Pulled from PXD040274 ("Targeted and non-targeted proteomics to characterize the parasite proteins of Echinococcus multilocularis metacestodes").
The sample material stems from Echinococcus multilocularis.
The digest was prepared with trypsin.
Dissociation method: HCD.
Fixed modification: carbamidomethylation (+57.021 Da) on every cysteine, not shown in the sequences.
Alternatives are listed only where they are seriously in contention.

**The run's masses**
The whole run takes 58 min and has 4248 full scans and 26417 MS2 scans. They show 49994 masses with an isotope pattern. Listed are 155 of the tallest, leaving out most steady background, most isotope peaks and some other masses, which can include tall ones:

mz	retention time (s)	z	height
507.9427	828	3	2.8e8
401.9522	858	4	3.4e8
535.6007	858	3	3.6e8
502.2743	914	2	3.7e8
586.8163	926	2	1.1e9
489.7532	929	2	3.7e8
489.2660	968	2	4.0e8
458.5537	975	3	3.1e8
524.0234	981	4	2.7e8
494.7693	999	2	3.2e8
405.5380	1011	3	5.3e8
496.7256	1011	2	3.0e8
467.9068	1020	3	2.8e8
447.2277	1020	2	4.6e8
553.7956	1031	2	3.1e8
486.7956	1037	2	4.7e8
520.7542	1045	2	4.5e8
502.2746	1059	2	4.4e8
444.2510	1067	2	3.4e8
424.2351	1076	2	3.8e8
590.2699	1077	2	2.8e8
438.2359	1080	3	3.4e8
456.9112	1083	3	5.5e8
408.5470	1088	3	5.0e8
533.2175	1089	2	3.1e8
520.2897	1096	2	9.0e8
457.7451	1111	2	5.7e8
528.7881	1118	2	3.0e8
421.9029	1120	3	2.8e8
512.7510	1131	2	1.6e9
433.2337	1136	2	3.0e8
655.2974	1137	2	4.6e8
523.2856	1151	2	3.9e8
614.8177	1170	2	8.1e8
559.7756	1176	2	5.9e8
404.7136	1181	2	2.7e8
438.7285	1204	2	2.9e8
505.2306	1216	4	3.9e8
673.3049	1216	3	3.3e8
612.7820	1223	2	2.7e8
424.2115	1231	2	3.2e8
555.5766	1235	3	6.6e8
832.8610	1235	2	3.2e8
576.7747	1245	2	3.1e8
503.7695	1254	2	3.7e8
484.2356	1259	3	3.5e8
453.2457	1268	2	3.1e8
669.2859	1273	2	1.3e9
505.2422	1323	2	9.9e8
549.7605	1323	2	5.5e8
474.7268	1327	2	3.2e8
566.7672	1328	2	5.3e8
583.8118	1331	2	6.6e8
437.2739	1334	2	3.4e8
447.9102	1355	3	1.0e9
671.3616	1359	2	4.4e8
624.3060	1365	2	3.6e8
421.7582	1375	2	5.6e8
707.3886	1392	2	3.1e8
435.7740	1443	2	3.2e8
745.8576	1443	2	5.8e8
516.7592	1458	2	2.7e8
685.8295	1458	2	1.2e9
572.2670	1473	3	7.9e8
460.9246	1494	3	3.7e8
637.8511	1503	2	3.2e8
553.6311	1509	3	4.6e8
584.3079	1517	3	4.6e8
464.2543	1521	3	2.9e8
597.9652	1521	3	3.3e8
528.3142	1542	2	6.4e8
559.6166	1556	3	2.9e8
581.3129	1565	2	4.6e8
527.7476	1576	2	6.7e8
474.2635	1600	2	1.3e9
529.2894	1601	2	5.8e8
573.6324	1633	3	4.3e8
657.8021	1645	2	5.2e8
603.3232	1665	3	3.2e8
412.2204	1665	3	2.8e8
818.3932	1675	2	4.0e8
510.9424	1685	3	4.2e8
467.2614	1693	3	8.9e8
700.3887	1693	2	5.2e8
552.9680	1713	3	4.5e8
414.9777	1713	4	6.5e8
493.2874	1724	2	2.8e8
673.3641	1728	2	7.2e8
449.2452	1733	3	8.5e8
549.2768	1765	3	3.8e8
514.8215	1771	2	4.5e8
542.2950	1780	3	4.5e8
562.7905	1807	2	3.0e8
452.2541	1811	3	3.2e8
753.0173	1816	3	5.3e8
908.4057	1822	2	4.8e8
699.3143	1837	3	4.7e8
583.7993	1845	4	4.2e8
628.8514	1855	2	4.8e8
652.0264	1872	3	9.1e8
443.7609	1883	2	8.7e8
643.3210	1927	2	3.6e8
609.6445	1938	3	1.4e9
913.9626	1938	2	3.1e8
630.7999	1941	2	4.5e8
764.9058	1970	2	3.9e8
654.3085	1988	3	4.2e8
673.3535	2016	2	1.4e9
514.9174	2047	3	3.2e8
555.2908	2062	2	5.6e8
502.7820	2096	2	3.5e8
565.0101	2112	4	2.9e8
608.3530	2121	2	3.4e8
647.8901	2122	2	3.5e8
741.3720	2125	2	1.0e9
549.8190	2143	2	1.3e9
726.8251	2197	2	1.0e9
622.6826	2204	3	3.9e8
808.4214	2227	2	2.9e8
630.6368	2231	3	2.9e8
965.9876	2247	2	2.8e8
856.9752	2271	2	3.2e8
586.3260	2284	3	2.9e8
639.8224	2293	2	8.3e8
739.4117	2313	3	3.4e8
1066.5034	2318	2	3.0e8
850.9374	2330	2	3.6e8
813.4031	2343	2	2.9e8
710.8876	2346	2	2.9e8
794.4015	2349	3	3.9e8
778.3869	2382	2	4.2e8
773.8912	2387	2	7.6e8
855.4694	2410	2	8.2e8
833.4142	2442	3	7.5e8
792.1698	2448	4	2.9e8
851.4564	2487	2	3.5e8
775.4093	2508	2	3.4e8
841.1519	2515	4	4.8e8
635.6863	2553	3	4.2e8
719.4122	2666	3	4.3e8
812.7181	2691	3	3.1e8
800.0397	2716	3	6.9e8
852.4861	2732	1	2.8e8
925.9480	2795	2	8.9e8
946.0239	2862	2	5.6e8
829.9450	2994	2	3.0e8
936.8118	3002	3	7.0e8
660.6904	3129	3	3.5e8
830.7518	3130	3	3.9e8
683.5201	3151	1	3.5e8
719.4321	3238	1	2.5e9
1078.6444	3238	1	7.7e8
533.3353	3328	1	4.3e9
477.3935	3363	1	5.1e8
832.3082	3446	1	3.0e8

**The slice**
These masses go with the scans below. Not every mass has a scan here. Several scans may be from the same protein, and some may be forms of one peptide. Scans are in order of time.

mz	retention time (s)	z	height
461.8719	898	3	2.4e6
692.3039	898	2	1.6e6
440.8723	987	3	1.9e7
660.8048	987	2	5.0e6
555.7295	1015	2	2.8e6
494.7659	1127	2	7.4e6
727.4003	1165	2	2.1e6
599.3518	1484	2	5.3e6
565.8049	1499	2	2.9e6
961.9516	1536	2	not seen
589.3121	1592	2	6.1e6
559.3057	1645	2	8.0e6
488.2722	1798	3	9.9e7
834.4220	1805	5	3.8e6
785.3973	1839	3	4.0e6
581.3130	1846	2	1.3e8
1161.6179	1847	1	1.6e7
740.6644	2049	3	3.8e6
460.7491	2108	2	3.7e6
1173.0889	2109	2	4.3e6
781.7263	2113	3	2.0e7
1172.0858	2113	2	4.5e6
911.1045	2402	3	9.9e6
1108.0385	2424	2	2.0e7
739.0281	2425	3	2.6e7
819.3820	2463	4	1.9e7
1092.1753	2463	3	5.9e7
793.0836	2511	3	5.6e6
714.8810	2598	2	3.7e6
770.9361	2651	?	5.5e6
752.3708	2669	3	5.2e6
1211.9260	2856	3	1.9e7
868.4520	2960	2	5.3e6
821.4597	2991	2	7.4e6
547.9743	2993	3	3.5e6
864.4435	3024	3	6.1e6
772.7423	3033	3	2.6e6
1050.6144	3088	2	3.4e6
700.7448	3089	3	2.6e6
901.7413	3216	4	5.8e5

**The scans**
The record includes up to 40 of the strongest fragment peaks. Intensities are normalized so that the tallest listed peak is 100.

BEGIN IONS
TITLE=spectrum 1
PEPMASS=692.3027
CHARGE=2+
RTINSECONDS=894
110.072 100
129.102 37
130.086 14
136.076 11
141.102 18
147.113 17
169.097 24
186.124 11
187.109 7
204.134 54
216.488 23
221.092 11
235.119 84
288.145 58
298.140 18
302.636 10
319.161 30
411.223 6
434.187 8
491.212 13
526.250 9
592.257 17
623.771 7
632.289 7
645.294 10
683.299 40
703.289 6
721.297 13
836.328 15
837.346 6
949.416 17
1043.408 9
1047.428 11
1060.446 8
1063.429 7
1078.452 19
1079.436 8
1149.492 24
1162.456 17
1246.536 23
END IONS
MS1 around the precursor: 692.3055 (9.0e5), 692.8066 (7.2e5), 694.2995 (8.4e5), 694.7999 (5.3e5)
What it could be:
#1 HPAELDETGDDGK [very strong]
From: Pre mRNA processing factor 39 (EmuJ_000379000, A0A068XWA5)
Ion assignments: 110.072 (imm. H) | 129.102 (y1-H2O) | 130.086 (y1-NH3) | 141.102 (PA-CO internal) | 147.113 (y1) | 169.097 (PA internal) | 186.124 (y2-H2O) | 187.109 (y2-NH3) | 204.134 (y2) | 235.119 (b2) | 288.145 (b3-H2O) | 298.140 (PAE internal) | 319.161 (y3) | 411.223 (PAEL internal) | 434.187 (y4) | 491.212 (y5) | 526.250 (PAELD internal) | 592.257 (y6) | 623.771 (y12(2+)) | 645.294 (b6-H2O) | 683.299 (p-H2O(2+)) | 703.289 (y7-H2O) | 721.297 (y7) | 836.328 (y8) | 949.416 (y9) | 1047.428 (b10-H2O) | 1060.446 (y10-H2O) | 1078.452 (y10) | 1149.492 (y11) | 1162.456 (b11-H2O) | 1246.536 (y12)

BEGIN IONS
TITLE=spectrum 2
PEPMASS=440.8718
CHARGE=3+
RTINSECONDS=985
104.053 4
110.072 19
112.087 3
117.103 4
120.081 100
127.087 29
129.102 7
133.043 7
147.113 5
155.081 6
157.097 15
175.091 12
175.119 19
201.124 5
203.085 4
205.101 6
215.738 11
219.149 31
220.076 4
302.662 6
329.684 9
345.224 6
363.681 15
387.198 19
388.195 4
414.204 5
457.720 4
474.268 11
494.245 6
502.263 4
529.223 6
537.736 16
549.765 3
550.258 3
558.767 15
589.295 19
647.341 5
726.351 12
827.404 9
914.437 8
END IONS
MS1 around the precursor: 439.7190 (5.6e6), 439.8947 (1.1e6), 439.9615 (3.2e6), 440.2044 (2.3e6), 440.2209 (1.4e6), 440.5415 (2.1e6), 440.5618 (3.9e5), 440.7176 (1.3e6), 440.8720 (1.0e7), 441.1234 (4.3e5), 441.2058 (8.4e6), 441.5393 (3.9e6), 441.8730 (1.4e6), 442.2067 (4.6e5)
What it could be:
#1 FVCSTHDEVAR [very strong]
From: Dbl y DH domain (EmuJ_000817100, A0A068Y723)
Ion assignments: 110.072 (imm. H) | 112.087 (imm. R-NH3) | 120.081 (imm. F) | 133.043 (imm. C(cam)) | 175.119 (y1) | 219.149 (a2) | 345.224 (y3) | 363.681 (y6(2+)) | 414.204 (y7(2+)) | 457.720 (y8(2+)) | 474.268 (y4) | 529.223 (b9-H2O(2+)) | 537.736 (y9(2+)) | 589.295 (y5) | 726.351 (y6) | 827.404 (y7) | 914.437 (y8)

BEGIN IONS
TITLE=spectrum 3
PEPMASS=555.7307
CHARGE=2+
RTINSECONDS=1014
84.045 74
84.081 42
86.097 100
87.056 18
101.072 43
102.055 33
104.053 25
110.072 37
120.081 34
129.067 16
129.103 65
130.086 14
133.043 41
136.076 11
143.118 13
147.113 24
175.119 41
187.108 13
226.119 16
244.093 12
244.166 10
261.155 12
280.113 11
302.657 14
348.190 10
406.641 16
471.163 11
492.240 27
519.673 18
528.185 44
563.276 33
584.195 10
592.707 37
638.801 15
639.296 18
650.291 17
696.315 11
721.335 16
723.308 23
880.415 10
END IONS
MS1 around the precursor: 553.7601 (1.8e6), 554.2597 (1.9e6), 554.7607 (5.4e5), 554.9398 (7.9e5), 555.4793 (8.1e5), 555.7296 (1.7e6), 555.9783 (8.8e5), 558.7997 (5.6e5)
What it could be:
#1 EEMASCVER [strong]
From: Uncharacterized protein (EmuJ_001054600, A0A068YE17)
Ion assignments: 84.045 (imm. E-H2O) | 102.055 (a1) | 104.053 (imm. M) | 133.043 (imm. C(cam)) | 175.119 (y1) | 650.291 (y5) | 721.335 (y6)

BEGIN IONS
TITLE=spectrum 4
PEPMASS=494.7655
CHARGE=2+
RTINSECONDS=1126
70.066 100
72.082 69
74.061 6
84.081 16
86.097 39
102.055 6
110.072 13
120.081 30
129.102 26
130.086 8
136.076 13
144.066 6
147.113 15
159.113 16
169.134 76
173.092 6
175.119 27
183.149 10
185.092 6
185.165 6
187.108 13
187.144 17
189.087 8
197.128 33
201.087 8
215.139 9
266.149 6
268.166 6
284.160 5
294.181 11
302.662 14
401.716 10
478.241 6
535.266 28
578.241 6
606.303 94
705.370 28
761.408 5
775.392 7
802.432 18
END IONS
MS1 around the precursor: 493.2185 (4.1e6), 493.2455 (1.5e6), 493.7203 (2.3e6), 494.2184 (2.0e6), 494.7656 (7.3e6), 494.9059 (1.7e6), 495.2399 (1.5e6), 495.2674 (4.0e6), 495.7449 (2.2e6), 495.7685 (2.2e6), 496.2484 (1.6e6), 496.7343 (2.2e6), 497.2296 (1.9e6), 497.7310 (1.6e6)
What it could be:
#1 VSPVAGTAMR [very strong]
From: Pre mRNA processing factor 39 (EmuJ_000379000, A0A068XWA5)
Ion assignments: 70.066 (imm. P) | 72.082 (imm. V) | 74.061 (imm. T) | 159.113 (a2) | 169.134 (PV-CO internal) | 173.092 (TA internal) | 175.119 (y1) | 185.092 (SP internal) | 187.108 (b2) | 197.128 (PV internal) | 266.149 (b3-H2O) | 268.166 (PVA internal) | 284.160 (b3) | 401.716 (y8(2+)) | 478.241 (y4) | 535.266 (y5) | 606.303 (y6) | 705.370 (y7) | 802.432 (y8)

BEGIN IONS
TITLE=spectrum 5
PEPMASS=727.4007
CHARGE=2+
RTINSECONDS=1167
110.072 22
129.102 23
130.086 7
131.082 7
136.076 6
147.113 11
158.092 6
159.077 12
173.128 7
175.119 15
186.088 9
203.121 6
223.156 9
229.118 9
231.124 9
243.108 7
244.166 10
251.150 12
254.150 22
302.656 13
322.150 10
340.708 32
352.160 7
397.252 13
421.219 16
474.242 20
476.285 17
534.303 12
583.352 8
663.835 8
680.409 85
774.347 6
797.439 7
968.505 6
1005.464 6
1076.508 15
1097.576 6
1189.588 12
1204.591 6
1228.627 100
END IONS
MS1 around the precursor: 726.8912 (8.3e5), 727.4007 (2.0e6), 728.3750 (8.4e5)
What it could be:
#1 HRNSDVPPPLPPK [very weak]
#2 NAGLQTAHLATQAR via the M+2 peak [very weak]
#3 NAGLQTAHLATQ(deam)AR via the M+1 peak [very weak]
Ion assignments, taking the likeliest candidate: 110.072 (imm. H) | 129.102 (y1-H2O) | 130.086 (y1-NH3) | 147.113 (y1) | 244.166 (y2)

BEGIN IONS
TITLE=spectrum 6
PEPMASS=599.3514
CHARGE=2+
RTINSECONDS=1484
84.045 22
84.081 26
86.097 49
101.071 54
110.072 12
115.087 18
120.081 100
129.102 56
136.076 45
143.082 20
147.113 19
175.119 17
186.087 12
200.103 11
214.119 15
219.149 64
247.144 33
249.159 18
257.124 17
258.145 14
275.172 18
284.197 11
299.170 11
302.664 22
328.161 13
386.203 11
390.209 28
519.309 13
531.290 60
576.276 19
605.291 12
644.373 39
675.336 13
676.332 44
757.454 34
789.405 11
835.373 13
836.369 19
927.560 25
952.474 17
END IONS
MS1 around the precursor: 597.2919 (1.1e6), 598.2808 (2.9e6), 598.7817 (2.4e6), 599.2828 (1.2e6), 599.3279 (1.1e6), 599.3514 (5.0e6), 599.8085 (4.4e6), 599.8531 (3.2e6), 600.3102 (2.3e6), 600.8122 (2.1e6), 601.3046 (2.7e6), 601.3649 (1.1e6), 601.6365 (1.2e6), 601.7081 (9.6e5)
What it could be:
#1 AAQGLLLGAQQK [very strong]
From: Dbl y DH domain (EmuJ_000817100, A0A068Y723)
Ion assignments: 84.045 (imm. Q-NH3) | 84.081 (imm. K-NH3) | 86.097 (imm. L/I) | 101.071 (imm. Q) | 115.087 (a2) | 129.102 (y1-H2O) | 143.082 (b2) | 147.113 (y1) | 257.124 (AQG internal) | 258.145 (y2-NH3) | 275.172 (y2) | 284.197 (GLL internal) | 299.170 (QGL internal) | 328.161 (b4) | 386.203 (y3-NH3) | 531.290 (y5) | 644.373 (y6) | 757.454 (y7) | 927.560 (y9)
Looks chimeric with: GGVFCVADSGAR, 2+, precursor 598.28. Ions: 175.119 (y1) | 214.119 (b3) | 390.209 (y4) | 576.276 (y6) | 835.373 (y8)

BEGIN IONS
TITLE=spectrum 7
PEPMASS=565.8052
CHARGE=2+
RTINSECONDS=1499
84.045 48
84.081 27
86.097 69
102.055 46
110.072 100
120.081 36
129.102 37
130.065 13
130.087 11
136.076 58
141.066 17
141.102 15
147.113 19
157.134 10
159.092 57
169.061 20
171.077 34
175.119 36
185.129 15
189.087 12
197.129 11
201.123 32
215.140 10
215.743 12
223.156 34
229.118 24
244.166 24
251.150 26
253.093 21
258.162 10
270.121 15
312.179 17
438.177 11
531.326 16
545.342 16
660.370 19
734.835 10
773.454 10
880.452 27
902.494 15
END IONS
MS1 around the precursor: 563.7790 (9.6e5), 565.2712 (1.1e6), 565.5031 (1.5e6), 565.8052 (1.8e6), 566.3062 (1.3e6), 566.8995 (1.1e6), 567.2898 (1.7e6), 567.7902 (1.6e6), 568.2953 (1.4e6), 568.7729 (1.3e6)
What it could be:
#1 VEELNAEKAK [weak]
#2 VEELEATIAR [very weak]
More than one peptide fits the precursor and some of the fragments.
Ion assignments, taking the likeliest candidate: 84.045 (imm. E-H2O) | 84.081 (imm. K-NH3) | 86.097 (imm. L/I) | 102.055 (imm. E) | 129.102 (y1-H2O) | 130.087 (y1-NH3) | 147.113 (y1) | 201.123 (a2) | 229.118 (b2) | 660.370 (y6) | 773.454 (y7) | 902.494 (y8)

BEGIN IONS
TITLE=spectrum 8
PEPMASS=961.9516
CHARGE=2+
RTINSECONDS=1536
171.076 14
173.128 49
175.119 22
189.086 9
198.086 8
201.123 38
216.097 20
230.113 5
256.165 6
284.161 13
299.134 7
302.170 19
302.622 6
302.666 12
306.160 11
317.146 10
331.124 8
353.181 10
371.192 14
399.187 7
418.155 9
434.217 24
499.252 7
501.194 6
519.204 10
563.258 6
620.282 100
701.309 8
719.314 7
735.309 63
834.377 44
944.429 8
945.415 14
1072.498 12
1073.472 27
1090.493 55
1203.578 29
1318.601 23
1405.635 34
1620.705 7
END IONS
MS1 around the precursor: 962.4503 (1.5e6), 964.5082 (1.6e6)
What it could be:
#1 SLTSQSDIQQVDGEQMR via the M+1 peak [very strong]
From: Dbl y DH domain (EmuJ_000817100, A0A068Y723)
Ion assignments: 171.076 (TS-H2O internal) | 173.128 (a2) | 175.119 (y1) | 189.086 (TS internal) | 198.086 (SQ-H2O internal) | 201.123 (b2) | 216.097 (SQ internal) | 284.161 (b3-H2O) | 299.134 (TSQ-H2O internal) | 302.170 (b3) | 306.160 (y2) | 317.146 (TSQ internal) | 331.124 (QSD internal) | 371.192 (b4-H2O) | 418.155 (SQSD internal) | 434.217 (y3) | 499.252 (b5-H2O) | 563.258 (y4) | 620.282 (y5) | 701.309 (b7-H2O) | 719.314 (b7) | 735.309 (y6) | 834.377 (y7) | 944.429 (y8-H2O) | 945.415 (y8-NH3) | 1073.472 (y9-NH3) | 1090.493 (y9) | 1203.578 (y10) | 1318.601 (y11) | 1405.635 (y12)

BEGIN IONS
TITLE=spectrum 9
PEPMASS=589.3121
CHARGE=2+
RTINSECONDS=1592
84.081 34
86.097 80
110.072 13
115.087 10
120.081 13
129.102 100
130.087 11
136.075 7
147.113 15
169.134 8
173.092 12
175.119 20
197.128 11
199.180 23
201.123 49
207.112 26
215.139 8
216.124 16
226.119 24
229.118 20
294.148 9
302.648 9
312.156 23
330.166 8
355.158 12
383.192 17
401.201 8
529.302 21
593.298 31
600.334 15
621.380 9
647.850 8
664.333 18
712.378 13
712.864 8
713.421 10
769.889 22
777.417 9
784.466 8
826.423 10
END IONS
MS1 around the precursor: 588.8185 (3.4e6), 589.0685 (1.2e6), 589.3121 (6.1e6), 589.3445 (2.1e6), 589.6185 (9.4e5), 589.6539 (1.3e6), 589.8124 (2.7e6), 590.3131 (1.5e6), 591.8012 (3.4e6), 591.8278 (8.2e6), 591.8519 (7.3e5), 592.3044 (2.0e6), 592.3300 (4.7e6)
What it could be:
#1 DLTALAPTTM(ox)K [very strong]
From: Actin cytoplasmic A3 (EmuJ_000407200, A0A068XX95)
Ion assignments: 84.081 (imm. K-NH3) | 86.097 (imm. L/I) | 129.102 (y1-H2O) | 130.087 (y1-NH3) | 147.113 (y1) | 201.123 (a2) | 229.118 (b2) | 294.148 (y2) | 312.156 (b3-H2O) | 330.166 (b3) | 383.192 (b4-H2O) | 401.201 (b4) | 529.302 (y5-CH4SO) | 593.298 (y5) | 600.334 (y6-CH4SO) | 664.333 (y6) | 713.421 (y7-CH4SO) | 777.417 (y7)

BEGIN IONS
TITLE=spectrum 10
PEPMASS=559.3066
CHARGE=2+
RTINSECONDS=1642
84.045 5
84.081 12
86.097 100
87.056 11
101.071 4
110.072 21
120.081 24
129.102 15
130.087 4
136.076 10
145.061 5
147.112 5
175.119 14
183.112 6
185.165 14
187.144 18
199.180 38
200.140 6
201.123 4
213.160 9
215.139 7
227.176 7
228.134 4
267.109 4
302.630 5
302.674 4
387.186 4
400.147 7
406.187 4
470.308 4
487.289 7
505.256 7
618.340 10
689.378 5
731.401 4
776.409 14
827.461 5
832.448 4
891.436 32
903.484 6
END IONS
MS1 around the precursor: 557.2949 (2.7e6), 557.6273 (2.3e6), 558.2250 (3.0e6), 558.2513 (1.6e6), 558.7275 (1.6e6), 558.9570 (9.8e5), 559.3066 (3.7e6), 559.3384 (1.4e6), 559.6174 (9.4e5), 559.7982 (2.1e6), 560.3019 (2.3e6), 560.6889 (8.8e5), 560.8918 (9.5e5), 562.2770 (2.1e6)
What it could be:
#1 LIDSALVCAR [very strong]
From: Pre mRNA processing factor 39 (EmuJ_000379000, A0A068XWA5)
Ion assignments: 86.097 (imm. L/I) | 175.119 (y1) | 185.165 (LV-CO internal) | 199.180 (a2) | 213.160 (LV internal) | 227.176 (b2) | 387.186 (IDSA internal) | 406.187 (y3) | 505.256 (y4) | 618.340 (y5) | 689.378 (y6) | 776.409 (y7) | 891.436 (y8)

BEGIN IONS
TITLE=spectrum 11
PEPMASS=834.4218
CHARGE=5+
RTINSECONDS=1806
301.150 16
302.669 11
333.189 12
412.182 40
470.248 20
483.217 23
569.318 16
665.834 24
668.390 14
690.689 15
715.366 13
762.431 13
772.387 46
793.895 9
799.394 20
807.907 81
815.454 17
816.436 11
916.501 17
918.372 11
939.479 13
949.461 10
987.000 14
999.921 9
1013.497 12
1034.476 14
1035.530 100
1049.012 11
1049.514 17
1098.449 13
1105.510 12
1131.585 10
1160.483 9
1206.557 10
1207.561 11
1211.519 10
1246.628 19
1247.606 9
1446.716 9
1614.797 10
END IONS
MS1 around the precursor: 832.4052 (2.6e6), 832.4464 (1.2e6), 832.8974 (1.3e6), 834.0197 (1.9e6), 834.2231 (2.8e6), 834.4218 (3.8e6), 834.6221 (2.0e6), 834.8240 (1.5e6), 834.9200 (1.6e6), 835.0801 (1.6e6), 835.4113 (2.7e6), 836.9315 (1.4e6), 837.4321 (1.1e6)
What it could be: not identified

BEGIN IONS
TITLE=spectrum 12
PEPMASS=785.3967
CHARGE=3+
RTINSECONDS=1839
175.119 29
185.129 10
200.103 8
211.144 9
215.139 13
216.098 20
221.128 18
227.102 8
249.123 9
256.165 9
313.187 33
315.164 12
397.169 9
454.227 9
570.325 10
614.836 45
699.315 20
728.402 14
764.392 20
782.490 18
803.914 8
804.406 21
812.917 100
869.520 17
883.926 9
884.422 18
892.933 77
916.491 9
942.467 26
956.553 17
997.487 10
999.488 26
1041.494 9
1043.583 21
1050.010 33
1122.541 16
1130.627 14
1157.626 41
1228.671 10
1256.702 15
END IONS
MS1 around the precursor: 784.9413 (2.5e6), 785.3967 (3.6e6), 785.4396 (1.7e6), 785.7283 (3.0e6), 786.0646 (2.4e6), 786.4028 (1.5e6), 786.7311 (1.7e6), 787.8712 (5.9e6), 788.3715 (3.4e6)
What it could be:
#1 AAITNVCPPSDLSTLPEEQRR [strong]
From: Pre mRNA processing factor 39 (EmuJ_000379000, A0A068XWA5)
Ion assignments: 175.119 (y1) | 211.144 (LP internal) | 215.139 (IT internal) | 216.098 (TN internal) | 227.102 (PE internal) | 256.165 (b3) | 315.164 (TNV internal) | 397.169 (PPSD internal) | 454.227 (b5-NH3) | 570.325 (b6) | 614.836 (y10(2+)) | 764.392 (y13(2+)) | 803.914 (y14-H2O(2+)) | 804.406 (y14-NH3(2+)) | 812.917 (y14(2+)) | 883.926 (y15-H2O(2+)) | 884.422 (y15-NH3(2+)) | 892.933 (y15(2+)) | 942.467 (y16(2+)) | 999.488 (y17(2+)) | 1041.494 (y18-NH3(2+)) | 1050.010 (y18(2+)) | 1228.671 (y10)
Looks chimeric with: IAQVNSSSGPVQLLR, 2+, precursor 784.94. Ions: 185.129 (b2) | 313.187 (b3) | 782.490 (y7) | 869.520 (y8) | 956.553 (y9) | 1043.583 (y10) | 1157.626 (y11) | 1256.702 (y12)

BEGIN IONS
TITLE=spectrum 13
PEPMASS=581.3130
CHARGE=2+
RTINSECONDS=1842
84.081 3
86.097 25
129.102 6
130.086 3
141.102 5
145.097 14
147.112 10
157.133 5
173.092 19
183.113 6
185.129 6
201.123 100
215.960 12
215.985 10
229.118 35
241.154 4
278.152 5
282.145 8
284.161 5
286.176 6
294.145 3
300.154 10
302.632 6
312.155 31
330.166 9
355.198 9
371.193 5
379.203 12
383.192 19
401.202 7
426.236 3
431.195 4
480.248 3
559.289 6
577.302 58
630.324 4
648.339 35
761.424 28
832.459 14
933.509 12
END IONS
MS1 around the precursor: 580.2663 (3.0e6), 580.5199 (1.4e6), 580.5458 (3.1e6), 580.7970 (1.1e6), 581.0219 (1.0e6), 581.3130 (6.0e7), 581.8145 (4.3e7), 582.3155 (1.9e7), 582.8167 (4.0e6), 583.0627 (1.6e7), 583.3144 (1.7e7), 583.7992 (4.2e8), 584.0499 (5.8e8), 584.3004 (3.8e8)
Relative to scan 9, this peptide measures about 16.00 Da lighter. The peaks in common include scan 9's b2, b3, b4 and y1. Shifted by that mass: scan 9's y2 to 278.152, y5 to 577.302, y6 to 648.339, y7 to 761.424.
What it could be:
#1 DLTALAPTTMK [very strong]
From: Actin cytoplasmic A3 (EmuJ_000407200, A0A068XX95)
Ion assignments: 84.081 (imm. K-NH3) | 86.097 (imm. L/I) | 129.102 (y1-H2O) | 130.086 (y1-NH3) | 145.097 (TA-CO internal) | 147.112 (y1) | 157.133 (AL-CO internal) | 173.092 (TA internal) | 185.129 (AL internal) | 201.123 (a2) | 229.118 (b2) | 278.152 (y2) | 282.145 (PTT-H2O internal) | 286.176 (LTA internal) | 300.154 (PTT internal) | 312.155 (b3-H2O) | 330.166 (b3) | 371.193 (APTT internal) | 379.203 (y3) | 383.192 (b4-H2O) | 401.202 (b4) | 431.195 (PTTM internal) | 480.248 (y4) | 559.289 (y5-H2O) | 577.302 (y5) | 630.324 (y6-H2O) | 648.339 (y6) | 761.424 (y7) | 832.459 (y8) | 933.509 (y9)

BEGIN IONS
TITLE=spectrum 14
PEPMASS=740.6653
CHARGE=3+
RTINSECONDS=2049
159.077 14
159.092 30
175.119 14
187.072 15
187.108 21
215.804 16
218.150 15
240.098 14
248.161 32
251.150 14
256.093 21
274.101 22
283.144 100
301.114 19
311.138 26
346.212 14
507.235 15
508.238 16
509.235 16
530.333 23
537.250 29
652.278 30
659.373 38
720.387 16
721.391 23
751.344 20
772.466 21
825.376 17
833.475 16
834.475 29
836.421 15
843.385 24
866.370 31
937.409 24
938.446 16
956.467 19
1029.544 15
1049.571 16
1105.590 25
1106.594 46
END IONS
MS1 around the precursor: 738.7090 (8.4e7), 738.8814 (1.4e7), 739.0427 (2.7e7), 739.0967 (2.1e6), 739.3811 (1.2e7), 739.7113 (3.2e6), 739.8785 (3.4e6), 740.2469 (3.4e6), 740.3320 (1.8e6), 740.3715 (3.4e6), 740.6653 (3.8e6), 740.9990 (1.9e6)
What it could be:
#1 YFADNLKEDWADVDSSDTK via the M+1 peak [strong]
From: Dbl y DH domain (EmuJ_000817100, A0A068Y723)
Ion assignments: 159.092 (imm. W) | 248.161 (y2) | 283.144 (a2) | 301.114 (ADN internal) | 311.138 (b2) | 537.250 (y5) | 652.278 (y6) | 751.344 (y7) | 866.370 (y8) | 937.409 (y9)

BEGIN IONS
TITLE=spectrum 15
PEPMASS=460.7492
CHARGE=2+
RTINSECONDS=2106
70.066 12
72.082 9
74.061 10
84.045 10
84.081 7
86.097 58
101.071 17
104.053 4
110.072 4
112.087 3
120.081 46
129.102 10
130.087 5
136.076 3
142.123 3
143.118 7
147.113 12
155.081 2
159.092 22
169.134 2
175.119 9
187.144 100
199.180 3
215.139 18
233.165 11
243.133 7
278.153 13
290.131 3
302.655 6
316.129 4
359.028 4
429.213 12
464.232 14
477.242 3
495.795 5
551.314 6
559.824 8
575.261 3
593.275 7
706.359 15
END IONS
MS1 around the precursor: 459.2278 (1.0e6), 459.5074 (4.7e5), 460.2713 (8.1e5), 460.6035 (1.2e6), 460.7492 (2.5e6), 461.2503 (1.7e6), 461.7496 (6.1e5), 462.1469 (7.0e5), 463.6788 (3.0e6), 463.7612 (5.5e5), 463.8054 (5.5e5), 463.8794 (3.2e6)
What it could be:
#1 TLLEWMK [very strong]
From: Dbl y DH domain (EmuJ_000817100, A0A068Y723)
Ion assignments: 74.061 (a1) | 84.045 (imm. E-H2O) | 84.081 (imm. K-NH3) | 86.097 (imm. L/I) | 104.053 (imm. M) | 129.102 (y1-H2O) | 130.087 (y1-NH3) | 147.113 (y1) | 159.092 (imm. W) | 187.144 (a2) | 215.139 (b2) | 243.133 (LE internal) | 278.153 (y2) | 316.129 (EW internal) | 429.213 (LEW internal) | 464.232 (y3) | 575.261 (y4-H2O) | 593.275 (y4) | 706.359 (y5)

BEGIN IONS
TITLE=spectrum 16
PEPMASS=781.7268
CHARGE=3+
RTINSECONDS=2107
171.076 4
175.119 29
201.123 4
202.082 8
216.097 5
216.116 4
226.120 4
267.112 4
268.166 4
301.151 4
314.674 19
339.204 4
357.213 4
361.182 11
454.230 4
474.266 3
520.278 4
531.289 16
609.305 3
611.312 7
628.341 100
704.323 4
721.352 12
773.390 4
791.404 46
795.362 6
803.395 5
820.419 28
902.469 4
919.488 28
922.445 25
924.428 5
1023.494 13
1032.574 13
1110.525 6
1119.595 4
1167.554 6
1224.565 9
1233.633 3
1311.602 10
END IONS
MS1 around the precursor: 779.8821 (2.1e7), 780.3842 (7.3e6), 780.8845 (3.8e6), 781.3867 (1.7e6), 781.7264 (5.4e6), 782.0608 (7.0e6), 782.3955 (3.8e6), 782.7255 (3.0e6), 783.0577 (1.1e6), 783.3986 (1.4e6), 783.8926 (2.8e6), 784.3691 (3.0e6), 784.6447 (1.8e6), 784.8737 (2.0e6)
What it could be:
#1 KDLYSNVVLSGGSTMYPGIADR [very strong]
From: Actin cytoplasmic A3 (EmuJ_000407200, A0A068XX95)
Ion assignments: 175.119 (y1) | 201.123 (LS internal) | 202.082 (SN internal) | 226.120 (b2-H2O) | 268.166 (PGI internal) | 301.151 (SNV internal) | 314.674 (y6(2+)) | 339.204 (b3-H2O) | 357.213 (b3) | 361.182 (y3) | 454.230 (PGIAD internal) | 474.266 (y4) | 520.278 (b4) | 531.289 (y5) | 611.312 (y6-NH3) | 628.341 (y6) | 704.323 (b6-NH3) | 721.352 (b6) | 773.390 (y7-H2O) | 791.404 (y7) | 803.395 (b7-NH3) | 820.419 (b7) | 902.469 (b8-NH3) | 919.488 (b8) | 922.445 (y8) | 1023.494 (y9) | 1032.574 (b9) | 1110.525 (y10) | 1119.595 (b10) | 1167.554 (y11) | 1224.565 (y12) | 1311.602 (y13)

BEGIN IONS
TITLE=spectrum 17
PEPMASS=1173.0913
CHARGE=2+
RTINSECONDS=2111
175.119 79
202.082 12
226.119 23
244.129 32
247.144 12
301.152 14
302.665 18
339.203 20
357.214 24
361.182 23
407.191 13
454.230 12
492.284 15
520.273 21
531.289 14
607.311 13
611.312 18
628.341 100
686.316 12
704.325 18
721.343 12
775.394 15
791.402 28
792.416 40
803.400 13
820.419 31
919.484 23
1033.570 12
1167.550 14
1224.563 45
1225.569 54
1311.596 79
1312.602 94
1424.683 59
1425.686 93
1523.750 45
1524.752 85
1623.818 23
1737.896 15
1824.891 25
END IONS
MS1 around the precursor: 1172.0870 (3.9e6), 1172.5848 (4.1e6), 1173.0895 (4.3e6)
What it could be:
#1 KDLYSNVVLSGGSTMYPGIADR via the M+2 peak [very strong]
From: Actin cytoplasmic A3 (EmuJ_000407200, A0A068XX95)
Ion assignments: 175.119 (y1) | 202.082 (SN internal) | 226.119 (b2-H2O) | 244.129 (b2) | 301.152 (SNV internal) | 339.203 (b3-H2O) | 357.214 (b3) | 361.182 (y3) | 454.230 (PGIAD internal) | 492.284 (a4) | 520.273 (b4) | 531.289 (y5) | 607.311 (b5) | 611.312 (y6-NH3) | 628.341 (y6) | 704.325 (b6-NH3) | 721.343 (b6) | 791.402 (y7) | 803.400 (b7-NH3) | 820.419 (b7) | 919.484 (b8) | 1167.550 (y11) | 1224.563 (y12) | 1225.569 (y12 13C) | 1311.596 (y13) | 1312.602 (y13 13C) | 1424.683 (y14) | 1425.686 (y14 13C) | 1523.750 (y15) | 1524.752 (y15 13C)

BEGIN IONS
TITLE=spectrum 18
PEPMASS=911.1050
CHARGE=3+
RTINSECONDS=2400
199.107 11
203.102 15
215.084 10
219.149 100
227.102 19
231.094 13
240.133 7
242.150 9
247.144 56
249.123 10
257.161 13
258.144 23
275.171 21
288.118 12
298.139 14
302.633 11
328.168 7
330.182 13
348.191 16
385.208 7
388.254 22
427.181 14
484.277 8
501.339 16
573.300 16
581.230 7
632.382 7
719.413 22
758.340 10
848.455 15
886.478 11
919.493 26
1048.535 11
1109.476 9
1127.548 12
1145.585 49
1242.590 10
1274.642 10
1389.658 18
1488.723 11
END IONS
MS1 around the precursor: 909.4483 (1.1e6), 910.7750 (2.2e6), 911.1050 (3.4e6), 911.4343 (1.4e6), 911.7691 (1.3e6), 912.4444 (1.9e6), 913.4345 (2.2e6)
What it could be:
#1 VFTEGFDNFGKVDEPEAESMLLQK via the M+1 peak [very strong]
From: Dbl y DH domain (EmuJ_000817100, A0A068Y723)
Ion assignments: 199.107 (EP-CO internal) | 219.149 (a2) | 227.102 (EP internal) | 242.150 (LQ internal) | 247.144 (b2) | 249.123 (FT internal) | 257.161 (y2-H2O) | 258.144 (y2-NH3) | 275.171 (y2) | 288.118 (TEG internal) | 298.139 (PEA internal) | 330.182 (b3-H2O) | 348.191 (b3) | 388.254 (y3) | 427.181 (EPEA internal) | 501.339 (y4) | 573.300 (y10(2+)) | 632.382 (y5) | 719.413 (y6) | 848.455 (y7) | 919.493 (y8) | 1048.535 (y9) | 1127.548 (y20(2+)) | 1145.585 (y10) | 1242.590 (b11) | 1274.642 (y11) | 1389.658 (y12) | 1488.723 (y13)

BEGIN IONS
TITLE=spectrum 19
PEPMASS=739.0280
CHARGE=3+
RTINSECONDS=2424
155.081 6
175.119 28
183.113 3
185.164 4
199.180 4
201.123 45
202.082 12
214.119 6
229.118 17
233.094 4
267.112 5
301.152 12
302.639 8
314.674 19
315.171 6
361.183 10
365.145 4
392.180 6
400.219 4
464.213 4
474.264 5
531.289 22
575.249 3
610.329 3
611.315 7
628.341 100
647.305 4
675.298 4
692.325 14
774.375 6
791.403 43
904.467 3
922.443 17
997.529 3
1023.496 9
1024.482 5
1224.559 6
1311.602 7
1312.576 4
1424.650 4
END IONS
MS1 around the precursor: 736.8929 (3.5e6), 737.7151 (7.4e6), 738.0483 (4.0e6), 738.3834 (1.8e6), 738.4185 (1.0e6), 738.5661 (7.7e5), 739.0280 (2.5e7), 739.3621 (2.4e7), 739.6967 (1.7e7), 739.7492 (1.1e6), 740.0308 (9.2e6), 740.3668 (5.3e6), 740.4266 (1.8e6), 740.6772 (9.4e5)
Against scan 16, this peptide measures about 128.10 Da lighter. Recurring here: scan 16's y4, y5, y6, y6(2+), y8, y9, y12 and y13. Shifted by that mass: scan 16's b3 to 229.118 (b2 here), b4 to 392.180 (b3 here), b7 to 692.325 (b6 here), b8 to 791.403 (b7 here), b9 to 904.467 (b8 here).
What it could be:
#1 DLYSNVVLSGGSTMYPGIADR [very strong]
From: Actin cytoplasmic A3 (EmuJ_000407200, A0A068XX95)
Ion assignments: 155.081 (PG internal) | 175.119 (y1) | 201.123 (a2) | 202.082 (SN internal) | 214.119 (NV internal) | 229.118 (b2) | 233.094 (TM internal) | 301.152 (SNV internal) | 314.674 (y6(2+)) | 361.183 (y3) | 365.145 (YSN internal) | 392.180 (b3) | 400.219 (SNVV internal) | 464.213 (YSNV internal) | 474.264 (y4) | 531.289 (y5) | 575.249 (b5-H2O) | 610.329 (y6-H2O) | 611.315 (y6-NH3) | 628.341 (y6) | 647.305 (y13-H2O(2+)) | 675.298 (b6-NH3) | 692.325 (b6) | 774.375 (b7-NH3) | 791.403 (b7) | 904.467 (b8) | 922.443 (y8) | 1023.496 (y9) | 1224.559 (y12) | 1311.602 (y13)

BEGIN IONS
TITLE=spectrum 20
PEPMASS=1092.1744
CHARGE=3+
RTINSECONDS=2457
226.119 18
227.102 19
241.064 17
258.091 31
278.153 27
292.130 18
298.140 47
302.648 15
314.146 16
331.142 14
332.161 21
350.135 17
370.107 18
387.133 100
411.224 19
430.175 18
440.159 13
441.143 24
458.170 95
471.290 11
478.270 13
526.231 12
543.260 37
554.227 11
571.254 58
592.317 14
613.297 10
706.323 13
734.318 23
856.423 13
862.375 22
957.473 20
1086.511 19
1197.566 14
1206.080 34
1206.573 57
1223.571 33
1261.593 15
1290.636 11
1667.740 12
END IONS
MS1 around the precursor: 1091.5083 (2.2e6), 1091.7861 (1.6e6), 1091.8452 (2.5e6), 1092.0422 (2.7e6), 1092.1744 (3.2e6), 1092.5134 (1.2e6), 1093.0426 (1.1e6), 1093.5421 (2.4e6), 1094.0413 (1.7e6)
What it could be:
#1 CPEALYQPSFLGLECNGIHETTYNSIMK via the M+2 peak [strong]
#2 CPEALYQPSFLGLECN(deam)GIHETTYNSIMK via the M+1 peak [very weak]
Either deamidation, or the instrument picked a heavier isotope.
From: Actin cytoplasmic A3 (EmuJ_000407200, A0A068XX95)
Ion assignments, taking the likeliest candidate: 226.119 (QP internal) | 227.102 (PE internal) | 258.091 (b2) | 278.153 (y2) | 292.130 (YQ internal) | 298.140 (PEA internal) | 332.161 (PSF internal) | 387.133 (b3) | 411.224 (PEAL internal) | 430.175 (a4) | 440.159 (b4-H2O) | 458.170 (b4) | 478.270 (y4) | 543.260 (a5) | 571.254 (b5) | 592.317 (y5) | 706.323 (a6) | 734.318 (b6) | 856.423 (y7) | 862.375 (b7) | 957.473 (y8) | 1086.511 (y9) | 1197.566 (y21-NH3(2+)) | 1206.080 (y21(2+)) | 1206.573 (y21(2+) 13C) | 1223.571 (y10) | 1261.593 (y22-NH3(2+)) | 1667.740 (y14)

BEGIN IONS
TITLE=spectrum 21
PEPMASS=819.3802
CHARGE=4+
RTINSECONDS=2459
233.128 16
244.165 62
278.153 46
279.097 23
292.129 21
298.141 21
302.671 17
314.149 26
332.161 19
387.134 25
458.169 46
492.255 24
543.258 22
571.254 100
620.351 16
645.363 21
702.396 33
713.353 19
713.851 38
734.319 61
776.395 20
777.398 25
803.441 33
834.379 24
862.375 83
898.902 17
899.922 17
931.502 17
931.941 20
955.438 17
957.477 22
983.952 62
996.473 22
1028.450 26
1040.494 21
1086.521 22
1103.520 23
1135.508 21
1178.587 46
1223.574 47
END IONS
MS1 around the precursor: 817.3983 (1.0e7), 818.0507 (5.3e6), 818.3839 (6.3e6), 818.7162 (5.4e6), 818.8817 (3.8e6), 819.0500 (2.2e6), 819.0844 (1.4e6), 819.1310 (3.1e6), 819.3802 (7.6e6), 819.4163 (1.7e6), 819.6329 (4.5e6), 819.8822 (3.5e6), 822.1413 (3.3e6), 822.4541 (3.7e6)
What it could be:
#1 CPEALYQPSFLGLECNGIHETTYNSIMK via the M+2 peak [very strong]
From: Actin cytoplasmic A3 (EmuJ_000407200, A0A068XX95)
Ion assignments: 278.153 (y2) | 292.129 (YQ internal) | 298.141 (PEA internal) | 314.149 (PSF-H2O internal) | 332.161 (PSF internal) | 387.134 (b3) | 458.169 (b4) | 543.258 (a5) | 571.254 (b5) | 734.319 (b6) | 834.379 (y14(2+)) | 862.375 (b7) | 898.902 (y15(2+)) | 955.438 (y16(2+)) | 957.477 (y8) | 983.952 (y17(2+)) | 1028.450 (b9-H2O) | 1040.494 (y18(2+)) | 1086.521 (y9) | 1223.574 (y10)

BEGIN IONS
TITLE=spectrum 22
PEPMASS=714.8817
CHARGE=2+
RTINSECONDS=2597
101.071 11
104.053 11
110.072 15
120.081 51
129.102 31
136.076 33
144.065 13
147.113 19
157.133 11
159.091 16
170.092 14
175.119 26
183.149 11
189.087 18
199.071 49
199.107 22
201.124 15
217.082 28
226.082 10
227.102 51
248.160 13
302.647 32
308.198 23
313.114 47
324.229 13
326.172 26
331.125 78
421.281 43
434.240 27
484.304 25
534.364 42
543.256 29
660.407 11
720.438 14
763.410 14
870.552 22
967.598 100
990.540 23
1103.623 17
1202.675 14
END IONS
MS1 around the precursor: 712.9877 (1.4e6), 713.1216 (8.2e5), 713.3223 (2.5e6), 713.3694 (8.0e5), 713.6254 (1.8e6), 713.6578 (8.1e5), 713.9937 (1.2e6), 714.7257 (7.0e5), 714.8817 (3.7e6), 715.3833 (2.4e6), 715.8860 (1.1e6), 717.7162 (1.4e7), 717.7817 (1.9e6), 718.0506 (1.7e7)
What it could be:
#1 DTNMPPILIWTK [very strong]
From: Dbl y DH domain (EmuJ_000817100, A0A068Y723)
Ion assignments: 104.053 (imm. M) | 129.102 (y1-H2O) | 147.113 (y1) | 159.091 (imm. W) | 189.087 (a2) | 199.071 (b2-H2O) | 217.082 (b2) | 248.160 (y2) | 308.198 (PPI internal) | 313.114 (b3-H2O) | 324.229 (PIL internal) | 331.125 (b3) | 421.281 (PPIL internal) | 434.240 (y3) | 484.304 (y8(2+)) | 534.364 (PPILI internal) | 660.407 (y5) | 870.552 (y7) | 967.598 (y8)

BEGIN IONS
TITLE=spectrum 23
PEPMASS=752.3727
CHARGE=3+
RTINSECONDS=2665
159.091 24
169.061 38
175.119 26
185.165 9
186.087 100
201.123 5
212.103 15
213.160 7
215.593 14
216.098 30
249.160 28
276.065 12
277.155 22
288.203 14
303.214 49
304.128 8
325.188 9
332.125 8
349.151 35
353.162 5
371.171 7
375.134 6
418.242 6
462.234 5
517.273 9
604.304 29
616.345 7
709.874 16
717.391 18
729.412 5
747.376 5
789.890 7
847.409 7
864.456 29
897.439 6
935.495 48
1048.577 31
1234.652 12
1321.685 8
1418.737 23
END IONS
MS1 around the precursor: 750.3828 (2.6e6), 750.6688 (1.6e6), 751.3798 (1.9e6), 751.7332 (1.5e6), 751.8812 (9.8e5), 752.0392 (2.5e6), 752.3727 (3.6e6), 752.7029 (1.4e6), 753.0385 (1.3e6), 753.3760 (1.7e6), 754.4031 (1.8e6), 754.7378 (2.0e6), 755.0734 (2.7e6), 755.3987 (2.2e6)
What it could be:
#1 GQYLVDCPSWLAFLGEDKR via the M+1 peak [very strong]
From: Dbl y DH domain (EmuJ_000817100, A0A068Y723)
Ion assignments: 159.091 (imm. W) | 169.061 (b2-NH3) | 175.119 (y1) | 185.165 (LV-CO internal) | 186.087 (b2) | 213.160 (LV internal) | 249.160 (YL-CO internal) | 276.065 (DC internal) | 277.155 (YL internal) | 303.214 (y2) | 332.125 (b3-NH3) | 349.151 (b3) | 353.162 (PSW-H2O internal) | 371.171 (PSW internal) | 375.134 (VDC internal) | 418.242 (y3) | 462.234 (b4) | 604.304 (y5) | 709.874 (y12(2+)) | 717.391 (y6) | 789.890 (y13(2+)) | 847.409 (y14(2+)) | 864.456 (y7) | 935.495 (y8) | 1048.577 (y9) | 1234.652 (y10) | 1321.685 (y11) | 1418.737 (y12)

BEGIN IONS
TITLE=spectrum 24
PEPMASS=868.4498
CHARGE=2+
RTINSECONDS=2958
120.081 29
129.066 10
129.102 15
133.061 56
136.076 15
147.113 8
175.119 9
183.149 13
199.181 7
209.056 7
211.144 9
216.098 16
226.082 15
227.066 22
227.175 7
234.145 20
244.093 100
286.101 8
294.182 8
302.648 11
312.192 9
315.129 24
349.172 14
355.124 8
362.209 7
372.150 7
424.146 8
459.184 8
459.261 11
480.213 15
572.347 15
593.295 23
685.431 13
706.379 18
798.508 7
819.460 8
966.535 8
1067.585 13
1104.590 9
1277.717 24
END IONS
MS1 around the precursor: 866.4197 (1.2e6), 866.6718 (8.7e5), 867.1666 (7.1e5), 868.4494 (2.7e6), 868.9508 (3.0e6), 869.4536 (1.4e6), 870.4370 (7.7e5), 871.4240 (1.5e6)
What it could be:
#1 DQAGSPLTFIILMDSK [very strong]
From: Dbl y DH domain (EmuJ_000817100, A0A068Y723)
Ion assignments: 120.081 (imm. F) | 129.066 (AG internal) | 129.102 (y1-H2O) | 147.113 (y1) | 183.149 (PL-CO internal) | 199.181 (II-CO internal) | 211.144 (PL internal) | 216.098 (a2) | 226.082 (b2-H2O) | 227.066 (b2-NH3) | 227.175 (II internal) | 234.145 (y2) | 244.093 (b2) | 294.182 (PLT-H2O internal) | 312.192 (PLT internal) | 315.129 (b3) | 349.172 (y3) | 355.124 (b4-NH3) | 362.209 (LTF internal) | 372.150 (b4) | 459.184 (b5) | 459.261 (PLTF internal) | 480.213 (y4) | 572.347 (PLTFI internal) | 593.295 (y5) | 685.431 (PLTFII internal) | 706.379 (y6) | 819.460 (y7) | 966.535 (y8) | 1067.585 (y9) | 1277.717 (y11)

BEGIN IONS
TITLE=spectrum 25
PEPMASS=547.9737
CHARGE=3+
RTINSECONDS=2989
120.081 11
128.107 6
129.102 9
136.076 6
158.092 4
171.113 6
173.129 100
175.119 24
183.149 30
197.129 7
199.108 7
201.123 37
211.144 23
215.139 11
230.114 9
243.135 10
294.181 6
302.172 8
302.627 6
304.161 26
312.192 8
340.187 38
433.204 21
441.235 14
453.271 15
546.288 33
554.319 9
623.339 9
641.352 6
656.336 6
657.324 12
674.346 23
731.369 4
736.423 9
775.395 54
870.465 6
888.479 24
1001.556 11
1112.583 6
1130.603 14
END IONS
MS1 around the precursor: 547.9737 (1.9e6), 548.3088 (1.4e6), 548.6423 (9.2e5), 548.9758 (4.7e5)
What it could be:
#1 SITPLEILTQLEER [very strong]
From: Pre mRNA processing factor 39 (EmuJ_000379000, A0A068XWA5)
Ion assignments: 158.092 (y1-NH3) | 171.113 (TP-CO internal) | 173.129 (a2) | 175.119 (y1) | 183.149 (PL-CO internal) | 197.129 (IT-H2O internal) | 199.108 (TP internal) | 201.123 (b2) | 211.144 (PL internal) | 215.139 (IT internal) | 230.114 (TQ internal) | 243.135 (LE internal) | 294.181 (ITP-H2O internal) | 302.172 (b3) | 304.161 (y2) | 312.192 (ITP internal) | 340.187 (PLE internal) | 433.204 (y3) | 441.235 (TPLE internal) | 453.271 (PLEI internal) | 546.288 (y4) | 623.339 (b6-H2O) | 641.352 (b6) | 656.336 (y5-H2O) | 657.324 (y5-NH3) | 674.346 (y5) | 736.423 (b7-H2O) | 775.395 (y6) | 870.465 (y7-H2O) | 888.479 (y7) | 1001.556 (y8) | 1130.603 (y9)

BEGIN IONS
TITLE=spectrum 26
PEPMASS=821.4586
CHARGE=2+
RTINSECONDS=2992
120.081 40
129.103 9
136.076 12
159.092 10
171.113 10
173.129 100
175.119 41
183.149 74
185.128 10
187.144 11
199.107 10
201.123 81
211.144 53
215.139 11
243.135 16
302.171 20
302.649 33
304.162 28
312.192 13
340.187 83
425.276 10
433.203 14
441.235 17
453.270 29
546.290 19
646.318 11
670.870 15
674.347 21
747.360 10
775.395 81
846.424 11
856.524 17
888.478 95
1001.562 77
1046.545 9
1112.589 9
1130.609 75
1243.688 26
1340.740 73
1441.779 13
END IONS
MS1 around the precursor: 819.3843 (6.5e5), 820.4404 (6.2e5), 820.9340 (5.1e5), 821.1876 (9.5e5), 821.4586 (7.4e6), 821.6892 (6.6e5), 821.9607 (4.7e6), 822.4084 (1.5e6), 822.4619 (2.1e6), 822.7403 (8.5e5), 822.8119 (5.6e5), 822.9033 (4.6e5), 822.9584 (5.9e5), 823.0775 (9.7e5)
Same neutral mass as scan 25, at another charge and at about the same time. The peaks in common include scan 25's y2, y3, y4, y5, y6, y7, y8 and y9.
What it could be:
#1 SITPLEILTQLEER [very strong]
From: Pre mRNA processing factor 39 (EmuJ_000379000, A0A068XWA5)
Ion assignments: 171.113 (TP-CO internal) | 173.129 (a2) | 175.119 (y1) | 183.149 (PL-CO internal) | 187.144 (IT-CO internal) | 199.107 (TP internal) | 201.123 (b2) | 211.144 (PL internal) | 215.139 (IT internal) | 243.135 (LE internal) | 302.171 (b3) | 304.162 (y2) | 312.192 (ITP internal) | 340.187 (PLE internal) | 425.276 (ITPL internal) | 433.203 (y3) | 441.235 (TPLE internal) | 453.270 (PLEI internal) | 546.290 (y4) | 670.870 (y11(2+)) | 674.347 (y5) | 775.395 (y6) | 888.478 (y7) | 1001.562 (y8) | 1112.589 (y9-H2O) | 1130.609 (y9) | 1243.688 (y10) | 1340.740 (y11) | 1441.779 (y12)

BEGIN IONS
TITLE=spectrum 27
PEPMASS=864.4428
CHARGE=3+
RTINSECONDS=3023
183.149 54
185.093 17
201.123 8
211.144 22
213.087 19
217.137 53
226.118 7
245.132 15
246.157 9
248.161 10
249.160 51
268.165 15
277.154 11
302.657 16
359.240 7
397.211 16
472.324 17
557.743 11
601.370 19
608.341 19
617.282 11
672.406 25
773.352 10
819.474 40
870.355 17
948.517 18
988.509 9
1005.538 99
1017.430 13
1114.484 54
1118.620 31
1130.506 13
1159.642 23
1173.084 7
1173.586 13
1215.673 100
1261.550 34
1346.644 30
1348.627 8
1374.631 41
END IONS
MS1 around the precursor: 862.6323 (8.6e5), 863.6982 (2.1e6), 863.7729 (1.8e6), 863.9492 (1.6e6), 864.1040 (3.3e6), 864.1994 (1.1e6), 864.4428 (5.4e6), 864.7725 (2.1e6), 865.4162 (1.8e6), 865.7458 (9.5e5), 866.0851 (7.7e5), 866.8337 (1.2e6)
What it could be:
#1 MIEENRPEDFLPLGEFAELLAR via the M+2 peak [very strong]
From: Pre mRNA processing factor 39 (EmuJ_000379000, A0A068XWA5)
Ion assignments: 183.149 (LP-CO internal) | 211.144 (LP internal) | 217.137 (a2) | 245.132 (b2) | 246.157 (y2) | 268.165 (PLG internal) | 359.240 (y3) | 397.211 (PLGE internal) | 472.324 (y4) | 557.743 (b9(2+)) | 601.370 (y5) | 608.341 (y11(2+)) | 672.406 (y6) | 819.474 (y7) | 948.517 (y8) | 988.509 (y9-NH3) | 1005.538 (y9) | 1114.484 (b9) | 1118.620 (y10) | 1173.084 (y20(2+)) | 1173.586 (y20(2+) 13C) | 1215.673 (y11) | 1261.550 (b10) | 1346.644 (a11) | 1374.631 (b11)

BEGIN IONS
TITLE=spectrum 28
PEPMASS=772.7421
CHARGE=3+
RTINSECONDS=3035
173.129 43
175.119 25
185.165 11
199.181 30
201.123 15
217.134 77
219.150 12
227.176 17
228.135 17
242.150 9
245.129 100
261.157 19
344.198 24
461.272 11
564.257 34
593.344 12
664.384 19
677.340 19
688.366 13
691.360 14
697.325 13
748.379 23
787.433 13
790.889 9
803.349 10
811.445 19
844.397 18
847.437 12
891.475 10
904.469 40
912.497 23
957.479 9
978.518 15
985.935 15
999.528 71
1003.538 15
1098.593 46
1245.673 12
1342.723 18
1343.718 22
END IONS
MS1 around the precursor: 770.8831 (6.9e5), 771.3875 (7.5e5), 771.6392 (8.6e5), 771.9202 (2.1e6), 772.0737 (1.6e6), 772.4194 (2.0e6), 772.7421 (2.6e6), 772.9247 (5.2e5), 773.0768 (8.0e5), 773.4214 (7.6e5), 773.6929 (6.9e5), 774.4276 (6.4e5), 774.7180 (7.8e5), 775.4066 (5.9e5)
What it could be:
#1 LIEAYGALMFVQSSLTESLNK via the M+2 peak [strong]
From: Dbl y DH domain (EmuJ_000817100, A0A068Y723)
Ion assignments: 199.181 (a2) | 227.176 (b2) | 261.157 (y2) | 461.272 (y4) | 691.360 (y6) | 787.433 (y7-NH3) | 891.475 (y8) | 978.518 (y9)

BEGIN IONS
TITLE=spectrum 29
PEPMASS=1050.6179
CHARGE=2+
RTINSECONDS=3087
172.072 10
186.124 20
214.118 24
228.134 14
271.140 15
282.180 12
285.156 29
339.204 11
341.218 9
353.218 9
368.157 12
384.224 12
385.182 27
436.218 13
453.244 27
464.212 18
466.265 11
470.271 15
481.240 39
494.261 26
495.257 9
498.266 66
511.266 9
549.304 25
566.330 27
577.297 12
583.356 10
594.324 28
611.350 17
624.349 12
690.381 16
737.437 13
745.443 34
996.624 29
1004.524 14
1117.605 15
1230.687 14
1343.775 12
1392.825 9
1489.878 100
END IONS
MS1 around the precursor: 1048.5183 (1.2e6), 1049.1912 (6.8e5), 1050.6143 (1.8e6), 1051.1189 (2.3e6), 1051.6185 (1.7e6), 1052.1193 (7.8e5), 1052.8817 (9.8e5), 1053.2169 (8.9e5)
What it could be:
#1 NVGNLIPPEGLPVWQLLLK [strong]
From: Pre mRNA processing factor 39 (EmuJ_000379000, A0A068XWA5)
Ion assignments: 172.072 (GN internal) | 186.124 (a2) | 214.118 (b2) | 228.134 (NL internal) | 271.140 (b3) | 285.156 (GNL internal) | 341.218 (NLI internal) | 368.157 (b4-NH3) | 384.224 (VGNL internal) | 385.182 (b4) | 470.271 (a5) | 481.240 (b5-NH3) | 494.261 (PPEGL internal) | 498.266 (b5) | 511.266 (PVWQ internal) | 583.356 (a6) | 594.324 (b6-NH3) | 611.350 (b6) | 624.349 (PVWQL internal) | 737.437 (PVWQLL internal) | 745.443 (y13(2+)) | 996.624 (y8) | 1392.825 (y12) | 1489.878 (y13)

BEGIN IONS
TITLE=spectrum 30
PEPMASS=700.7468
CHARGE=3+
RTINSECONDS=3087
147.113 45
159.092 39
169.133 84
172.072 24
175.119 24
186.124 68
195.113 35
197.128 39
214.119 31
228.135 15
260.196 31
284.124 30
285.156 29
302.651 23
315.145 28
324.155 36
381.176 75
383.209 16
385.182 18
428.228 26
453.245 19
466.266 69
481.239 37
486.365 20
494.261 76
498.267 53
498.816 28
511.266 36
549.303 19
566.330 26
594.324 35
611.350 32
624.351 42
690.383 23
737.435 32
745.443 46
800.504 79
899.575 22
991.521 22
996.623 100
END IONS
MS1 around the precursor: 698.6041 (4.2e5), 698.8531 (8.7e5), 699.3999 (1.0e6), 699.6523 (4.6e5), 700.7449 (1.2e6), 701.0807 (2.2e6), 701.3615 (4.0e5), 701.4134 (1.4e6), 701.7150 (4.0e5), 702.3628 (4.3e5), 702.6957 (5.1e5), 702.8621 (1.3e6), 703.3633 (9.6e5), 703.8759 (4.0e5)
Same neutral mass as scan 29, in a different charge state and at about the same time. Recurring here: that scan's b2, b4, b5, b6, y8 and y13(2+).
What it could be:
#1 NVGNLIPPEGLPVWQLLLK [very strong]
From: Pre mRNA processing factor 39 (EmuJ_000379000, A0A068XWA5)
Ion assignments: 147.113 (y1) | 159.092 (imm. W) | 169.133 (PV-CO internal) | 172.072 (GN internal) | 186.124 (a2) | 195.113 (PP internal) | 197.128 (PV internal) | 214.119 (b2) | 228.135 (NL internal) | 260.196 (y2) | 284.124 (PEG internal) | 285.156 (GNL internal) | 315.145 (WQ internal) | 324.155 (PPE internal) | 381.176 (PPEG internal) | 383.209 (PVW internal) | 385.182 (b4) | 428.228 (WQL internal) | 481.239 (b5-NH3) | 486.365 (y4) | 494.261 (PPEGL internal) | 498.267 (b5) | 498.816 (y8(2+)) | 511.266 (PVWQ internal) | 594.324 (b6-NH3) | 611.350 (b6) | 624.351 (PVWQL internal) | 737.435 (PVWQLL internal) | 745.443 (y13(2+)) | 800.504 (y6) | 899.575 (y7) | 991.521 (b10) | 996.623 (y8)

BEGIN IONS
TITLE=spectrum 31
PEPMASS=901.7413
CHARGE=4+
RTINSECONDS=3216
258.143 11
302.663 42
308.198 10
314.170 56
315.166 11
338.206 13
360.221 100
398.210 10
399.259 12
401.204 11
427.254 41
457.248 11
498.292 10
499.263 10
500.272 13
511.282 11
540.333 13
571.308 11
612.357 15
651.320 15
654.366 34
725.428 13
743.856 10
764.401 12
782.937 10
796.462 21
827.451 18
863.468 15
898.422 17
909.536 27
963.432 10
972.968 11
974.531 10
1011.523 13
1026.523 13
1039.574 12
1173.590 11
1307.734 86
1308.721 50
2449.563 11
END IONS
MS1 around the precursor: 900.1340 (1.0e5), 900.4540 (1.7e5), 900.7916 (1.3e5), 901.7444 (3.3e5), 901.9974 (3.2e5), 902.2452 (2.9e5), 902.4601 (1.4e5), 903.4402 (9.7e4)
What it could be: no confident match

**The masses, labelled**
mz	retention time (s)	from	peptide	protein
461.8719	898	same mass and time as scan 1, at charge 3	HPAELDETGDDGK	Pre mRNA processing factor 39 (A0A068XWA5)
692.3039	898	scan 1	HPAELDETGDDGK	Pre mRNA processing factor 39 (A0A068XWA5)
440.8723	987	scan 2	FVCSTHDEVAR	Dbl y DH domain (A0A068Y723)
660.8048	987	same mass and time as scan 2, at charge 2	FVCSTHDEVAR	Dbl y DH domain (A0A068Y723)
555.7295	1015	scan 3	EEMASCVER	Uncharacterized protein (A0A068YE17)
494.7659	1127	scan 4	VSPVAGTAMR	Pre mRNA processing factor 39 (A0A068XWA5)
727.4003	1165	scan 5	HRNSDVPPPLPPK (only a guess)	-
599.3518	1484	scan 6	AAQGLLLGAQQK	Dbl y DH domain (A0A068Y723)
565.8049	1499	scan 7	VEELNAEKAK (uncertain)	-
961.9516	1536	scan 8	SLTSQSDIQQVDGEQMR via the M+1 peak	Dbl y DH domain (A0A068Y723)
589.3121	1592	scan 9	DLTALAPTTM(ox)K	Actin cytoplasmic A3 (A0A068XX95)
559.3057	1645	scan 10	LIDSALVCAR	Pre mRNA processing factor 39 (A0A068XWA5)
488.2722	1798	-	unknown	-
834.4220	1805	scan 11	unknown	-
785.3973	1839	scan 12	AAITNVCPPSDLSTLPEEQRR	Pre mRNA processing factor 39 (A0A068XWA5)
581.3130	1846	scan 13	DLTALAPTTMK	Actin cytoplasmic A3 (A0A068XX95)
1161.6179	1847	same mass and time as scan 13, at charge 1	DLTALAPTTMK	Actin cytoplasmic A3 (A0A068XX95)
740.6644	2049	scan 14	YFADNLKEDWADVDSSDTK via the M+1 peak	Dbl y DH domain (A0A068Y723)
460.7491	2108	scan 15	TLLEWMK	Dbl y DH domain (A0A068Y723)
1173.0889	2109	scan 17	KDLYSNVVLSGGSTMYPGIADR via the M+2 peak	Actin cytoplasmic A3 (A0A068XX95)
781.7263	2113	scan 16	KDLYSNVVLSGGSTMYPGIADR	Actin cytoplasmic A3 (A0A068XX95)
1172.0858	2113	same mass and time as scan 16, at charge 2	KDLYSNVVLSGGSTMYPGIADR	Actin cytoplasmic A3 (A0A068XX95)
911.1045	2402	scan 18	VFTEGFDNFGKVDEPEAESMLLQK via the M+1 peak	Dbl y DH domain (A0A068Y723)
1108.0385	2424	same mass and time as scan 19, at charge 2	DLYSNVVLSGGSTMYPGIADR	Actin cytoplasmic A3 (A0A068XX95)
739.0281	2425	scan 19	DLYSNVVLSGGSTMYPGIADR	Actin cytoplasmic A3 (A0A068XX95)
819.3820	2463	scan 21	CPEALYQPSFLGLECNGIHETTYNSIMK via the M+2 peak	Actin cytoplasmic A3 (A0A068XX95)
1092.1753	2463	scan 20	CPEALYQPSFLGLECNGIHETTYNSIMK via the M+2 peak	Actin cytoplasmic A3 (A0A068XX95)
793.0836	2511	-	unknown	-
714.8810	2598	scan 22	DTNMPPILIWTK	Dbl y DH domain (A0A068Y723)
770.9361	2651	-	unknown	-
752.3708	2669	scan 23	GQYLVDCPSWLAFLGEDKR via the M+1 peak	Dbl y DH domain (A0A068Y723)
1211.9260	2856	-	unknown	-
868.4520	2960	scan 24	DQAGSPLTFIILMDSK	Dbl y DH domain (A0A068Y723)
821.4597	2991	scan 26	SITPLEILTQLEER	Pre mRNA processing factor 39 (A0A068XWA5)
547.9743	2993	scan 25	SITPLEILTQLEER	Pre mRNA processing factor 39 (A0A068XWA5)
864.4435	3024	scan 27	MIEENRPEDFLPLGEFAELLAR via the M+2 peak	Pre mRNA processing factor 39 (A0A068XWA5)
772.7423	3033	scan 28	LIEAYGALMFVQSSLTESLNK via the M+2 peak	Dbl y DH domain (A0A068Y723)
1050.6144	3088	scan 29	NVGNLIPPEGLPVWQLLLK	Pre mRNA processing factor 39 (A0A068XWA5)
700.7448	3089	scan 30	NVGNLIPPEGLPVWQLLLK	Pre mRNA processing factor 39 (A0A068XWA5)
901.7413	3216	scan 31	unknown	-

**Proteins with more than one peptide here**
- Scans 1, 4, 10, 12, 25, 26, 27, 29 and 30: 7 peptides of Pre mRNA processing factor 39 (EmuJ_000379000, A0A068XWA5). These scans cover residues 172-203, 378-390, 395-418, 495-513 and 718-738 of its 1024 residues.
- Scans 2, 6, 8, 14, 15, 18, 22, 23, 24 and 28: 10 peptides of Dbl y DH domain (EmuJ_000817100, A0A068Y723). These scans cover residues 64-82, 184-204, 272-283, 295-313, 316-322, 376-387, 394-409, 418-428, 432-455 and 527-543 of its 970 residues.
- Scans 9, 13, 16, 17, 19, 20 and 21: 4 peptides of Actin cytoplasmic A3 (EmuJ_000407200, A0A068XX95). These scans cover residues 257-284, 291-312 and 316-326 of its 375 residues.